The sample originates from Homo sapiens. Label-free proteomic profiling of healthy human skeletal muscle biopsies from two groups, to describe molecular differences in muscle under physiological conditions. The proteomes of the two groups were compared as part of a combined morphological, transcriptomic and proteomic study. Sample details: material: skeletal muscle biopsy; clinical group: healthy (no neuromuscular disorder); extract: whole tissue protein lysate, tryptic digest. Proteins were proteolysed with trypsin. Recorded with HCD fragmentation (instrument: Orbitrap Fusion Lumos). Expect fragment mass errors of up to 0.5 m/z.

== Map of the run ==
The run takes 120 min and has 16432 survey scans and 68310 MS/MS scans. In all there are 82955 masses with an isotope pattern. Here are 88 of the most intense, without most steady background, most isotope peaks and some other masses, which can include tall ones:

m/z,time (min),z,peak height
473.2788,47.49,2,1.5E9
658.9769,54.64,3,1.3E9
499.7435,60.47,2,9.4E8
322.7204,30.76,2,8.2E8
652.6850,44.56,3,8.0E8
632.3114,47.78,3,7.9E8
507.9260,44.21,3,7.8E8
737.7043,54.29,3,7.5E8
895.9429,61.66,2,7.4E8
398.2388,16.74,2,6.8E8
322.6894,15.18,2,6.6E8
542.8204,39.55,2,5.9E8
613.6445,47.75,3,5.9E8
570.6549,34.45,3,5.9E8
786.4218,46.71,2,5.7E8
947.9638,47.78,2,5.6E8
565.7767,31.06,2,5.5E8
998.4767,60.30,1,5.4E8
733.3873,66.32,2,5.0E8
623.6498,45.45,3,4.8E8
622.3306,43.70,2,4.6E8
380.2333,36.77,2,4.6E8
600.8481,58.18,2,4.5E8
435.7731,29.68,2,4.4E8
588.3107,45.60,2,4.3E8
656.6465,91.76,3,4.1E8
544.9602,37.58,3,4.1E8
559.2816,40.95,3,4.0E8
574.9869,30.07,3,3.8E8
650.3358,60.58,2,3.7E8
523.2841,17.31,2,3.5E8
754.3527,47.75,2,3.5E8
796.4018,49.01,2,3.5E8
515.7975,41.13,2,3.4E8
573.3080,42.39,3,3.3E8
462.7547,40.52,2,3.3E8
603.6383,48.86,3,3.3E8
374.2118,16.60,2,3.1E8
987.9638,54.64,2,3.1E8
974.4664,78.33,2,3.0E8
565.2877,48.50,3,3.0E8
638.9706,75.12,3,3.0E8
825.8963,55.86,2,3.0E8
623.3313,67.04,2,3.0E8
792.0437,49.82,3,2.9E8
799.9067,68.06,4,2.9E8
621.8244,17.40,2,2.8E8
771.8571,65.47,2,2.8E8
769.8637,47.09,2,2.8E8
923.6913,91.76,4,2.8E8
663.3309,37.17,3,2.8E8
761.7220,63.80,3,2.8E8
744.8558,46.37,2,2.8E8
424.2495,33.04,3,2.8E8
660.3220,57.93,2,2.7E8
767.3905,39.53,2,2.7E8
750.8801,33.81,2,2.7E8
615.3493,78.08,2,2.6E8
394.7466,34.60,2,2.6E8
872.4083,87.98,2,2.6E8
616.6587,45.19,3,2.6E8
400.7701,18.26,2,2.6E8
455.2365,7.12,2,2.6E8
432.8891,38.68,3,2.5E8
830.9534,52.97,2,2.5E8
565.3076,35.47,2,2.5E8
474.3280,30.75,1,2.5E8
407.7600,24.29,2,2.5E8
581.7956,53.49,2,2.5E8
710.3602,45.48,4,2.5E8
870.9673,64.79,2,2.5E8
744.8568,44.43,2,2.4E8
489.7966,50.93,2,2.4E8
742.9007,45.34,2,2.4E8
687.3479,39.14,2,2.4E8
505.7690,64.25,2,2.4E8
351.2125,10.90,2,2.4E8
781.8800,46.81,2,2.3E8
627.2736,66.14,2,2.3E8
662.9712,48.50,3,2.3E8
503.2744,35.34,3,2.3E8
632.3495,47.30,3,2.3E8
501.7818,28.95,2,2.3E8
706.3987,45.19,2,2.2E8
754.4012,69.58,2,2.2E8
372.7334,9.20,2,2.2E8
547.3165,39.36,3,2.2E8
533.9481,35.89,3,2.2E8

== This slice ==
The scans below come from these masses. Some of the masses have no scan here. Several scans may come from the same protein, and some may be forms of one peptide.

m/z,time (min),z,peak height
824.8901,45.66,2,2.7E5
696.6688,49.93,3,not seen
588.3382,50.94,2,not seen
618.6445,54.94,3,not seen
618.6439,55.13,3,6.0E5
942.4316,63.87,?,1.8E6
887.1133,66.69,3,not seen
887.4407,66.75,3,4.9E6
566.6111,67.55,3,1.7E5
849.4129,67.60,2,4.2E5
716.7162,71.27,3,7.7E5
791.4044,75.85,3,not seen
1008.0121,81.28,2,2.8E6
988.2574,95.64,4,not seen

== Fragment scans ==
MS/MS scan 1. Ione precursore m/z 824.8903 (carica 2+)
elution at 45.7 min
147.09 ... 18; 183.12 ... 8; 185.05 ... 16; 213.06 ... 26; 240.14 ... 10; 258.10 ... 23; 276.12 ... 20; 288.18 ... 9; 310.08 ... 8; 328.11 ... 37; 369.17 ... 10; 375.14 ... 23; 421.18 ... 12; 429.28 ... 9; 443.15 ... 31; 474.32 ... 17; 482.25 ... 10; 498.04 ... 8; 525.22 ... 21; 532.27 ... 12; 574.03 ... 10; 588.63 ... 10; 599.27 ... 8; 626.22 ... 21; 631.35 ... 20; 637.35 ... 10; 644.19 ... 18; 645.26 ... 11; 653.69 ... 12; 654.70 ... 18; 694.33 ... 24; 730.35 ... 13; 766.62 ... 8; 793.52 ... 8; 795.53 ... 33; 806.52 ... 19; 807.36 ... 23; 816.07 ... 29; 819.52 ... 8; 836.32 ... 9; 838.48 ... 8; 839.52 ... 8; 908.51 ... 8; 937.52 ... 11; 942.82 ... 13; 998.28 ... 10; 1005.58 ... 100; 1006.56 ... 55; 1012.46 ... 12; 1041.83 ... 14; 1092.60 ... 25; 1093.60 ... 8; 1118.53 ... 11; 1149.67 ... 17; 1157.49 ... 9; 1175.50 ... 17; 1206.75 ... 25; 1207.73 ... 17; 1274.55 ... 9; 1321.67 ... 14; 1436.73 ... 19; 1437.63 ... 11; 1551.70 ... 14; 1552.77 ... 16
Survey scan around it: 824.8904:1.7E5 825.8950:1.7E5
Best hit: PDDDGGSPLTGYVVEK
Estimated confidence: 0.99
Peak labels: 147.09 [y1], 276.12 [y2], 375.14 [y3], 474.32 [y4], 637.35 [y5], 694.33 [y6], 795.53 [y7], 908.51 [y8], 1005.58 [y9], 1092.60 [y10], 1149.67 [y11], 1206.75 [y12], 1321.67 [y13], 1436.73 [y14], 1551.70 [y15], 213.06 [b2], 328.11 [b3], 443.15 [b4], 644.19 [b7], 1012.46 [b11], 1175.50 [b12], 1274.55 [b13], 258.10 [y2-H2O], 310.08 [b3-H2O], 482.25 [b5-H2O], 626.22 [b7-H2O], 836.32 [b9-H2O], 1157.49 [b12-H2O], 185.05 [a2], 816.07 [prec-H2O 2+], 1006.56 [y9 iso1], 1093.60 [y10 iso1], 1207.73 [y12 iso1], 1437.63 [y14 iso1], 1552.77 [y15 iso1]

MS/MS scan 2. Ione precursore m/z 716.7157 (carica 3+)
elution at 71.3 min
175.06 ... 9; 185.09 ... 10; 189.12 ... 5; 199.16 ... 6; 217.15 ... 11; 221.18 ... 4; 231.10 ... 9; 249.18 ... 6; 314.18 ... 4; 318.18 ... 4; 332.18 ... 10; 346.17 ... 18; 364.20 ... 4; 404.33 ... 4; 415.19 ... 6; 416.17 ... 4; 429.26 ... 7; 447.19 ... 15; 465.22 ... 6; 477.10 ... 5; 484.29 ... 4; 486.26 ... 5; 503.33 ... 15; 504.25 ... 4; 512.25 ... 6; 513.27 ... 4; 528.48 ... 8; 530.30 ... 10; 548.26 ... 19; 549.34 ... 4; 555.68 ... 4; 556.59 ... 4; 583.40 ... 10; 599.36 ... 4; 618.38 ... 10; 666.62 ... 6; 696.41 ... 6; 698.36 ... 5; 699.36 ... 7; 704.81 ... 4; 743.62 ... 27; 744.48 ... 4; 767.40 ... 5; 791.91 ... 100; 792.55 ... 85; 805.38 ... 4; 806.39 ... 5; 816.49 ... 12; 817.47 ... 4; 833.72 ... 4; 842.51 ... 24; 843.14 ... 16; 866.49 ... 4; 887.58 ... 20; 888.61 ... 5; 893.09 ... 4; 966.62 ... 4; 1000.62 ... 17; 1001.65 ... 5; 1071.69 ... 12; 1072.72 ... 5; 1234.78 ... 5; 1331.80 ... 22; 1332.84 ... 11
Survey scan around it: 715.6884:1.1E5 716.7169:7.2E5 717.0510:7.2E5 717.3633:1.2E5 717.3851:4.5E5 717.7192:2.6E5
Best hit: DTFTTPGPPYALAVVDVTKR
Estimated confidence: 0.99
Peak labels: 175.06 [y1], 404.33 [y3], 503.33 [y4], 618.38 [y5], 816.49 [y7], 887.58 [y8], 1000.62 [y9], 1071.69 [y10], 1234.78 [y11], 1331.80 [y12], 743.62 [y14 2+], 791.91 [y15 2+], 528.48 [y15 3+], 842.51 [y16 2+], 893.09 [y17 2+], 966.62 [y18 2+], 217.15 [b2], 364.20 [b3], 465.22 [b4], 332.18 [b6 2+], 699.36 [y6-H2O], 199.16 [b2-H2O], 346.17 [b3-H2O], 447.19 [b4-H2O], 548.26 [b5-H2O], 530.30 [b10-H2O 2+], 189.12 [a2], 504.25 [y4 iso1], 549.34 [b5-H2O iso1], 888.61 [y8 iso1], 1001.65 [y9 iso1], 1072.72 [y10 iso1], 1332.84 [y12 iso1]

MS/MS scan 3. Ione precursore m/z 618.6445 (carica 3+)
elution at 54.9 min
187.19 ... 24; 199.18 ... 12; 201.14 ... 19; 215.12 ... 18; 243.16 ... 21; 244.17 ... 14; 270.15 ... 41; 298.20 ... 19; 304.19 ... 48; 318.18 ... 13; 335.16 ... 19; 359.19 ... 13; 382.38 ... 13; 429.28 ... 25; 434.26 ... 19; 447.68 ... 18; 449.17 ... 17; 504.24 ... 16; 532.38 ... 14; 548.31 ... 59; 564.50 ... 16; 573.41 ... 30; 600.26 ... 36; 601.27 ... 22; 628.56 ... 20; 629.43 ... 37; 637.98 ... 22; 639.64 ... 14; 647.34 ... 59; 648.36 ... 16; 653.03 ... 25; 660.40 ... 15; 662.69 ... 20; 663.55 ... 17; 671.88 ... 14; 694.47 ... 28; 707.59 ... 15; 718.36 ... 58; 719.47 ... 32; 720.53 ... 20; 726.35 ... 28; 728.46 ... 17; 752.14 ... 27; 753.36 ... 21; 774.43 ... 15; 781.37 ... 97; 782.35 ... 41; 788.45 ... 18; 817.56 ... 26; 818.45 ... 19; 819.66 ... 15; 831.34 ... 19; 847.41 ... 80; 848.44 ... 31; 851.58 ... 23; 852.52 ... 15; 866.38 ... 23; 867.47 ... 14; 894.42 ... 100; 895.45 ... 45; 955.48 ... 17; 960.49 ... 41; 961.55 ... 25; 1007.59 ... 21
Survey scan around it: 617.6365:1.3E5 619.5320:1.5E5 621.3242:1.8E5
Best hit: RSDTGTYIIEAVNVCGR
Estimated confidence: 0.90
Peak labels: 335.16 [y3], 434.26 [y4], 548.31 [y5], 647.34 [y6], 718.36 [y7], 847.41 [y8], 960.49 [y9], 359.19 [b3], 781.37 [b7], 894.42 [b8], 447.68 [b8 2+], 1007.59 [b9], 504.24 [b9 2+], 215.12 [y2-NH3], 600.26 [b6-H2O], 648.36 [y6 iso1], 719.47 [y7 iso1], 782.35 [b7 iso1], 848.44 [y8 iso1], 895.45 [b8 iso1], 961.55 [y9 iso1]

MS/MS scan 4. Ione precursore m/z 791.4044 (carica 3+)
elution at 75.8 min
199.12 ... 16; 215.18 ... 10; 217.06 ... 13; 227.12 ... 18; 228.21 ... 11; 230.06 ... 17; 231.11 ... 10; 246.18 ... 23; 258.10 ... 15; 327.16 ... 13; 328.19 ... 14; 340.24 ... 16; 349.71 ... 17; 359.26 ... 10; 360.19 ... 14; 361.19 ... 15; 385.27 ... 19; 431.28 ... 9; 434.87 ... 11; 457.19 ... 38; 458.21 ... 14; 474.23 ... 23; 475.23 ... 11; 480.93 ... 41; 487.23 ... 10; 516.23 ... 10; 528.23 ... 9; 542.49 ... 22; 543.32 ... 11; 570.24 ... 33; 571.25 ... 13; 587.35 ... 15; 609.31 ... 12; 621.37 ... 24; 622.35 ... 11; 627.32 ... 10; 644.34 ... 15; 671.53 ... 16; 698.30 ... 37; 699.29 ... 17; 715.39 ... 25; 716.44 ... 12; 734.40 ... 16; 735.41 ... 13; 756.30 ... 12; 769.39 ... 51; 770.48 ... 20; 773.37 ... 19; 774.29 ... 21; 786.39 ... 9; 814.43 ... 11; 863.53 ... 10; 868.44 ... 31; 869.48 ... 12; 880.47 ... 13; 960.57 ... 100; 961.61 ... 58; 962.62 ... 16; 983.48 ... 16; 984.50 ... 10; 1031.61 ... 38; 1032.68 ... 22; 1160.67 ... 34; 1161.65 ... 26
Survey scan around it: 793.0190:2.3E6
Best hit: PTEEIQAVDTQEAPEIFLDVK
Estimated confidence: 0.99
Peak labels: 246.18 [y2], 361.19 [y3], 474.23 [y4], 621.37 [y5], 734.40 [y6], 863.53 [y7], 960.57 [y8], 480.93 [y8 2+], 1031.61 [y9], 1160.67 [y10], 199.12 [b2], 328.19 [b3], 457.19 [b4], 570.24 [b5], 698.30 [b6], 769.39 [b7], 868.44 [b8], 983.48 [b9], 671.53 [b12 2+], 458.21 [b4 iso1], 571.25 [b5 iso1], 622.35 [y5 iso1], 699.29 [b6 iso1], 770.48 [b7 iso1], 869.48 [b8 iso1], 961.61 [y8 iso1], 984.50 [b9 iso1], 1032.68 [y9 iso1], 1161.65 [y10 iso1]

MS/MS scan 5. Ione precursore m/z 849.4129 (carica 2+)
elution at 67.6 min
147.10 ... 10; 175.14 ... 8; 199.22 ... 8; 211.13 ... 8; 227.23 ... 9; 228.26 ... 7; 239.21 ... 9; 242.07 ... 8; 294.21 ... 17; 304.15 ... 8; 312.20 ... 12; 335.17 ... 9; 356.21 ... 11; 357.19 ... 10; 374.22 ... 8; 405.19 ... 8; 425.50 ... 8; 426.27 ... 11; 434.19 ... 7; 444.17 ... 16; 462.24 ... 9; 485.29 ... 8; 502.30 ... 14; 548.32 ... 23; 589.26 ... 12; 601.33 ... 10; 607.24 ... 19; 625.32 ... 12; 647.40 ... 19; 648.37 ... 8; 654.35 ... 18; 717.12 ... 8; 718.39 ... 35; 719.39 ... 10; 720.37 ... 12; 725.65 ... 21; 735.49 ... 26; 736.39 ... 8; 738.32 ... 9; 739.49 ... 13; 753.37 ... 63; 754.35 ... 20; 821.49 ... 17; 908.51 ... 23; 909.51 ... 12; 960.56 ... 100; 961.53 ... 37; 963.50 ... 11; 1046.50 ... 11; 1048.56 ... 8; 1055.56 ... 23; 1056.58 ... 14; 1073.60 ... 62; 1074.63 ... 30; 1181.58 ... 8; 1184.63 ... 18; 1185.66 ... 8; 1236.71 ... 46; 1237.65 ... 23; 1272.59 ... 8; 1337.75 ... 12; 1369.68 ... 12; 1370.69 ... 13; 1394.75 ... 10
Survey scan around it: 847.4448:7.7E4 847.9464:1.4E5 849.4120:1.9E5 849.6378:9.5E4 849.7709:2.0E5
Relative to scan 3, the neutral mass is about 156.10 Da lighter. The peaks in common include scan 3's y3, y5, y6, y7 and y9. Shifted by that mass: that scan's b7 to 625.32 (b6 here), b8 to 738.32 (b7 here).
Best hit: SDTGTYIIEAVNVCGR
Estimated confidence: 0.90
Peak labels: 335.17 [y3], 548.32 [y5], 647.40 [y6], 718.39 [y7], 960.56 [y9], 1073.60 [y10], 1236.71 [y11], 1337.75 [y12], 1394.75 [y13], 304.15 [b3], 462.24 [b5], 625.32 [b6], 738.32 [b7], 444.17 [b5-H2O], 607.24 [b6-H2O], 720.37 [b7-H2O], 648.37 [y6 iso1], 719.39 [y7 iso1], 961.53 [y9 iso1], 1074.63 [y10 iso1], 1237.65 [y11 iso1]

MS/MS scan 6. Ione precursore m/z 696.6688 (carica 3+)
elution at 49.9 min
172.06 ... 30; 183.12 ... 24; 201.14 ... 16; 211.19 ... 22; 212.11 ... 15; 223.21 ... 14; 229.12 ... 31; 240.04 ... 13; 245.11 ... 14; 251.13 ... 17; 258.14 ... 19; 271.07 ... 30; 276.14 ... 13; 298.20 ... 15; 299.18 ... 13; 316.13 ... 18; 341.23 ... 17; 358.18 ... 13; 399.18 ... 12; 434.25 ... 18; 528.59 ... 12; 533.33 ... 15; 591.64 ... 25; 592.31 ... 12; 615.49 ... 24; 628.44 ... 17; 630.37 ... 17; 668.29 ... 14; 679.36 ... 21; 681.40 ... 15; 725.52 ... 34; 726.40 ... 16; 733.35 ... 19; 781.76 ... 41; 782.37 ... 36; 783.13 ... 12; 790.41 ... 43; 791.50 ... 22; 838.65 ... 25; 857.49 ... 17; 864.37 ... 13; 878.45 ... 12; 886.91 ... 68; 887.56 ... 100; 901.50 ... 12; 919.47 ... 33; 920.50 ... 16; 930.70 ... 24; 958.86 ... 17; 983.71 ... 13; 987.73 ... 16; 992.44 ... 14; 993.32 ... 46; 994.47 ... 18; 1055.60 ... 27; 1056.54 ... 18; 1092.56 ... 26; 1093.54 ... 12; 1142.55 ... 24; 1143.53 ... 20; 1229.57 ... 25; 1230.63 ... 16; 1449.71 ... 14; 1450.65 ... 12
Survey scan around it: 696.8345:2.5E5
Best hit: NGGSPIIGYHVEMCPVGTEK
Estimated confidence: 0.90
Peak labels: 276.14 [y2], 434.25 [y4], 533.33 [y5], 630.37 [y6], 733.35 [y7], 864.37 [y8], 993.32 [y9], 1092.56 [y10], 1229.57 [y11], 615.49 [y11 2+], 1449.71 [y13], 725.52 [y13 2+], 781.76 [y14 2+], 838.65 [y15 2+], 886.91 [y16 2+], 591.64 [y16 3+], 930.70 [y17 2+], 958.86 [y18 2+], 987.73 [y19 2+], 172.06 [b2], 229.12 [b3], 316.13 [b4], 258.14 [y2-H2O], 298.20 [b4-H2O], 679.36 [b8-NH3], 201.14 [a3], 994.47 [y9 iso1], 1093.54 [y10 iso1], 1230.63 [y11 iso1], 1450.65 [y13 iso1]

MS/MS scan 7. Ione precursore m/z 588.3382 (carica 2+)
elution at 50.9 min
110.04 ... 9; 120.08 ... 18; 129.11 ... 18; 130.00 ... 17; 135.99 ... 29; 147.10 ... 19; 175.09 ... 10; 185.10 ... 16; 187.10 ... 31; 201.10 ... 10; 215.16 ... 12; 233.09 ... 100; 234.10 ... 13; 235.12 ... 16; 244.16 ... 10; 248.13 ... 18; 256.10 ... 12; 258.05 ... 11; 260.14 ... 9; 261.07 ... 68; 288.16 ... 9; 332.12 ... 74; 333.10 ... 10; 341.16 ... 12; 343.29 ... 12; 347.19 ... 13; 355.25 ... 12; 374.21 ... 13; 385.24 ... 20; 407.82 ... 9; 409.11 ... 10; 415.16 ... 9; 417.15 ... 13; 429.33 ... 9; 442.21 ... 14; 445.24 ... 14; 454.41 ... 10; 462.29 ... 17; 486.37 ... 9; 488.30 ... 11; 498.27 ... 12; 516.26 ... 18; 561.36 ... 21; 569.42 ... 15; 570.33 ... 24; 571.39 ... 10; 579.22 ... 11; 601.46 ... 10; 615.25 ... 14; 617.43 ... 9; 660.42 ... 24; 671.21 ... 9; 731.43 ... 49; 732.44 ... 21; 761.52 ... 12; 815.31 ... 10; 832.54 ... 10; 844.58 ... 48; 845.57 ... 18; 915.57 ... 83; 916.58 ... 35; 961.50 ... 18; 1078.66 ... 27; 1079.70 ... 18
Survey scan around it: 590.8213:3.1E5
Best hit: PYALAVVDVTK
Estimated confidence: 0.99
Peak labels: 147.10 [y1], 248.13 [y2], 347.19 [y3], 462.29 [y4], 561.36 [y5], 660.42 [y6], 731.43 [y7], 844.58 [y8], 915.57 [y9], 1078.66 [y10], 261.07 [b2], 332.12 [b3], 445.24 [b4], 516.26 [b5], 129.11 [y1-H2O], 498.27 [b5-H2O], 233.09 [a2], 488.30 [a5], 579.22 [prec-H2O 2+], 135.99 [Imm-Y], 732.44 [y7 iso1], 845.57 [y8 iso1], 916.58 [y9 iso1], 1079.70 [y10 iso1]

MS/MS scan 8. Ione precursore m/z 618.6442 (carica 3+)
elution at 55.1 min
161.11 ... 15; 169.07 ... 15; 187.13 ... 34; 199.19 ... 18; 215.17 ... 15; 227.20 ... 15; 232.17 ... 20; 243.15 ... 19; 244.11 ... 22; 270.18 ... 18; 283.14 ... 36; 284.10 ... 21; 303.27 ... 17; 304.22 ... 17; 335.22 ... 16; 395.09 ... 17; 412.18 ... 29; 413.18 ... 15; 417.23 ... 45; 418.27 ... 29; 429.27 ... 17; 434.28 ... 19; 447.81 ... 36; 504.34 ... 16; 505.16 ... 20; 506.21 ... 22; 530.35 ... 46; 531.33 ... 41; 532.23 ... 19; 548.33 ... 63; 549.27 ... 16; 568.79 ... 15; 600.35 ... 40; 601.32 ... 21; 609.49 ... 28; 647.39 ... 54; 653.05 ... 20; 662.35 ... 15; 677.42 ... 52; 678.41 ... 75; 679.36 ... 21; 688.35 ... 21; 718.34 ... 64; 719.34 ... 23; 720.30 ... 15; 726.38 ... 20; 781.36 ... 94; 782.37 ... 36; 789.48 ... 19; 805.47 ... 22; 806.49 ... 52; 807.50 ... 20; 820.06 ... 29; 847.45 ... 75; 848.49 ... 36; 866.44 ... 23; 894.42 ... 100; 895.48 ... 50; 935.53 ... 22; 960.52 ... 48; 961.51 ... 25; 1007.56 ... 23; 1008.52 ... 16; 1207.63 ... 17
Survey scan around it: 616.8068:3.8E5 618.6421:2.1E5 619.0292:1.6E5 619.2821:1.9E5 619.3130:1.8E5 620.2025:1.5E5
Same precursor as scan 3 and at about the same time. The peaks in common include scan 3's b9 2+, y3, y4, y5, y6, y7, y8 and y9.
Best hit: RSDTGTYIIEAVNVCGR
Estimated confidence: 0.90
Peak labels: 232.17 [y2], 335.22 [y3], 434.28 [y4], 548.33 [y5], 647.39 [y6], 718.34 [y7], 847.45 [y8], 960.52 [y9], 244.11 [b2], 781.36 [b7], 894.42 [b8], 447.81 [b8 2+], 1007.56 [b9], 504.34 [b9 2+], 568.79 [b10 2+], 1207.63 [b11], 215.17 [y2-NH3], 417.23 [y4-NH3], 530.35 [y5-H2O], 227.20 [b2-NH3], 549.27 [y5 iso1], 719.34 [y7 iso1], 782.37 [b7 iso1], 848.49 [y8 iso1], 895.48 [b8 iso1], 961.51 [y9 iso1], 1008.52 [b9 iso1]

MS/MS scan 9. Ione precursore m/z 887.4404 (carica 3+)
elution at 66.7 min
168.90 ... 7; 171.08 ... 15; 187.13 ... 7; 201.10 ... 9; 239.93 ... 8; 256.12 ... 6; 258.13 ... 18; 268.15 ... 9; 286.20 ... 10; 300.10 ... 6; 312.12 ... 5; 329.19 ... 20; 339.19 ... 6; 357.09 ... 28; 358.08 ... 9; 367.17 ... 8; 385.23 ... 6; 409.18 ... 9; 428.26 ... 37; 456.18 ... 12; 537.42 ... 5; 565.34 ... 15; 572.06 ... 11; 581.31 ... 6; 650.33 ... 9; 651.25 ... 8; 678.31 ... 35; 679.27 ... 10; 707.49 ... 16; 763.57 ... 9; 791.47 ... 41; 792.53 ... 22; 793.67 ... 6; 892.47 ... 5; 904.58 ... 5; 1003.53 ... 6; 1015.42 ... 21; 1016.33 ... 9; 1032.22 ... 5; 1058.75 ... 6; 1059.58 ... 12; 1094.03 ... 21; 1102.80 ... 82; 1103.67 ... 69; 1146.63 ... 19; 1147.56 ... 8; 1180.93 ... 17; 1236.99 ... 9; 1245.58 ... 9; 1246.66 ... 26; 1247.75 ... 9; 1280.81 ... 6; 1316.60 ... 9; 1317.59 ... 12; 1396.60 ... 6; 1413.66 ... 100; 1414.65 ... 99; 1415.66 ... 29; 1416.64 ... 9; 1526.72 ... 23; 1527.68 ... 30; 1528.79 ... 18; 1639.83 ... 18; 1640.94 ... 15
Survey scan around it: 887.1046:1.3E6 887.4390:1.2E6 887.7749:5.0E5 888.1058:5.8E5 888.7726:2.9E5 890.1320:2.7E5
Best hit: VAEGVPTTQHLLPGLMEGQEYSFR with an M+1 precursor
Estimated confidence: 0.45
Other possibilities: VAEGVPTTQ[+0.9840]HLLPGLMEGQEYSFR, 0.30
Peak labels for the first candidate: 409.18 [y3], 1015.42 [y8], 1146.63 [y9], 1316.60 [y11], 1413.66 [y12], 707.49 [y12 2+], 1526.72 [y13], 1639.83 [y14], 1102.80 [y19 2+], 1180.93 [y21 2+], 1245.58 [y22 2+], 1280.81 [y23 2+], 171.08 [b2], 300.10 [b3], 357.09 [b4], 456.18 [b5], 1246.66 [b12], 1396.60 [y12-NH3], 339.19 [b4-H2O], 329.19 [a4], 428.26 [a5], 1094.03 [y19-NH3 2+ or y19-H2O 2+], 358.08 [b4 iso1], 1016.33 [y8 iso1], 1147.56 [y9 iso1], 1247.75 [b12 iso1], 1414.65 [y12 iso1], 1640.94 [y14 iso1]

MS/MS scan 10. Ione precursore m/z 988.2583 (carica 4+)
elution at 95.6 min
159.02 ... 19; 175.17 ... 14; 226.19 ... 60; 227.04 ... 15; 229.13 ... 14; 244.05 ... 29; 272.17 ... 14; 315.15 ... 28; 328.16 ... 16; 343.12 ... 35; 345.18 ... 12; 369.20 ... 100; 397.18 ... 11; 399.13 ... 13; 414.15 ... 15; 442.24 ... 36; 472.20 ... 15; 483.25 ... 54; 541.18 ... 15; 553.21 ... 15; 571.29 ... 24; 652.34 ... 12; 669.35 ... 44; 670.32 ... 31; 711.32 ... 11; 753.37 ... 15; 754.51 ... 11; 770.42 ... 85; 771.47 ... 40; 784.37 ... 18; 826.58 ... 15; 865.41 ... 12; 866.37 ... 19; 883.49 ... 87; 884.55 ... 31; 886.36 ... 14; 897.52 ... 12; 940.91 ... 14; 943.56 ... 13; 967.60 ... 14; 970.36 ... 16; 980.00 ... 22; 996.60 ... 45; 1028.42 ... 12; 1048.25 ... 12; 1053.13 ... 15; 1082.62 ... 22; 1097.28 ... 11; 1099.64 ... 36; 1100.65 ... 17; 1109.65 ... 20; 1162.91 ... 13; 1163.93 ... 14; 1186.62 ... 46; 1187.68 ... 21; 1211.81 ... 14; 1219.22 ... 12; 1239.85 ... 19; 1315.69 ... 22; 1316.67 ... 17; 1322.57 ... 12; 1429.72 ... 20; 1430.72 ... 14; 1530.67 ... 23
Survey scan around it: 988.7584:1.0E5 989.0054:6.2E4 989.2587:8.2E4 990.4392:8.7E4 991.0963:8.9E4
Best hit: ATAVVEVNVLDKPGPPAAFDITDVTNESCLLTWNPPR
Estimated confidence: 0.90
Peak labels: 175.17 [y1], 272.17 [y2], 369.20 [y3], 483.25 [y4], 669.35 [y5], 770.42 [y6], 1099.64 [y9], 1186.62 [y10], 1315.69 [y11], 1429.72 [y12], 1530.67 [y13], 244.05 [b3], 343.12 [b4], 442.24 [b5], 571.29 [b6], 784.37 [b8], 1239.85 [b12], 1053.13 [b21 2+], 753.37 [y6-NH3], 1082.62 [y9-NH3], 226.19 [b3-H2O], 553.21 [b6-H2O], 652.34 [b7-H2O or y5-NH3], 866.37 [b9-NH3 or y7-NH3], 883.49 [y7 or b9], 996.60 [y8 or b10], 159.02 [Imm-W], 771.47 [y6 iso1], 1100.65 [y9 iso1], 1187.68 [y10 iso1], 1316.67 [y11 iso1], 1430.72 [y12 iso1]

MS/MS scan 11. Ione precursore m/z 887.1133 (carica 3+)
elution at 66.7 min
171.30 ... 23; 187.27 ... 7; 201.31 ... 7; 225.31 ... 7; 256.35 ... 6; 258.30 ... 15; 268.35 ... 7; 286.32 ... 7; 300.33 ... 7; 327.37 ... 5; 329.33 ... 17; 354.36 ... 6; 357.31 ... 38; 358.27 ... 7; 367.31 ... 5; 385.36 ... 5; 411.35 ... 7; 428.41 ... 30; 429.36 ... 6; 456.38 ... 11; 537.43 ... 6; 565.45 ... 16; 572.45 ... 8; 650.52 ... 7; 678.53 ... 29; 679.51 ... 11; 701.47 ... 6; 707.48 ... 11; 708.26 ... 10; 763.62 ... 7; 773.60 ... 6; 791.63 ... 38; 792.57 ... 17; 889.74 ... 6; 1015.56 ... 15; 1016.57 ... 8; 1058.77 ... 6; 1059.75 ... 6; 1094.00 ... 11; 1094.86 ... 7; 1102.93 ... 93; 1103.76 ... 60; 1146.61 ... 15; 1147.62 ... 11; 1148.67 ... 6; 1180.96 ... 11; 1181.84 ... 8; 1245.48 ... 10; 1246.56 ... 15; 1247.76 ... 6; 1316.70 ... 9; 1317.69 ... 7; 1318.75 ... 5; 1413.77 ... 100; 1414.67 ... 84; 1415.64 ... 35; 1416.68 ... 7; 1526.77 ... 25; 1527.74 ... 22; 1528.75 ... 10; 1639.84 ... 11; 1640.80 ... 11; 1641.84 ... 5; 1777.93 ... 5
Best hit: VAEGVPTTQHLLPGLMEGQEYSFR
Estimated confidence: 0.99
Peak labels: 572.45 [y4], 701.47 [y5], 1015.56 [y8], 1146.61 [y9], 1316.70 [y11], 1413.77 [y12], 707.48 [y12 2+], 1526.77 [y13], 1639.84 [y14], 1102.93 [y19 2+], 1180.96 [y21 2+], 1245.48 [y22 2+], 171.30 [b2], 300.33 [b3], 357.31 [b4], 456.38 [b5], 329.33 [a4], 428.41 [a5], 358.27 [b4 iso1], 1016.57 [y8 iso1], 1147.62 [y9 iso1], 1317.69 [y11 iso1], 1414.67 [y12 iso1], 1527.74 [y13 iso1], 1640.80 [y14 iso1]

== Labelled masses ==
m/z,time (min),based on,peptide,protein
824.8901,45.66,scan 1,PDDDGGSPLTGYVVEK,TTN
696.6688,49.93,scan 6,NGGSPIIGYHVEMCPVGTEK,TTN
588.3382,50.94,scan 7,PYALAVVDVTK,TTN
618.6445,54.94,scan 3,RSDTGTYIIEAVNVCGR,TTN
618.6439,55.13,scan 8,RSDTGTYIIEAVNVCGR,TTN
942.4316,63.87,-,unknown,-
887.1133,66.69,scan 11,VAEGVPTTQHLLPGLMEGQEYSFR,TTN
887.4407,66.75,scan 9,VAEGVPTTQHLLPGLMEGQEYSFR with an M+1 precursor (only a guess),"TTN, if the peptide is right"
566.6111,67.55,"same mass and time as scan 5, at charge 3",SDTGTYIIEAVNVCGR,TTN
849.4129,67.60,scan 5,SDTGTYIIEAVNVCGR,TTN
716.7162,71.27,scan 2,DTFTTPGPPYALAVVDVTKR,TTN
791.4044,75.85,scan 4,PTEEIQAVDTQEAPEIFLDVK,TTN
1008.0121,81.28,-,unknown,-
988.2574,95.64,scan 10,ATAVVEVNVLDKPGPPAAFDITDVTNESCLLTWNPPR,TTN

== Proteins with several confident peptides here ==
- Scans 1, 2, 3, 4, 5, 6, 7, 8, 10 and 11: 9 peptides of Titin (TTN, Q8WZ42). These scans cover residues 14438-14453, 14602-14622, 14682-14735, 14960-14983, 15106-15125 and 15238-15257 of its 34350 residues. Scan 9 may belong here too.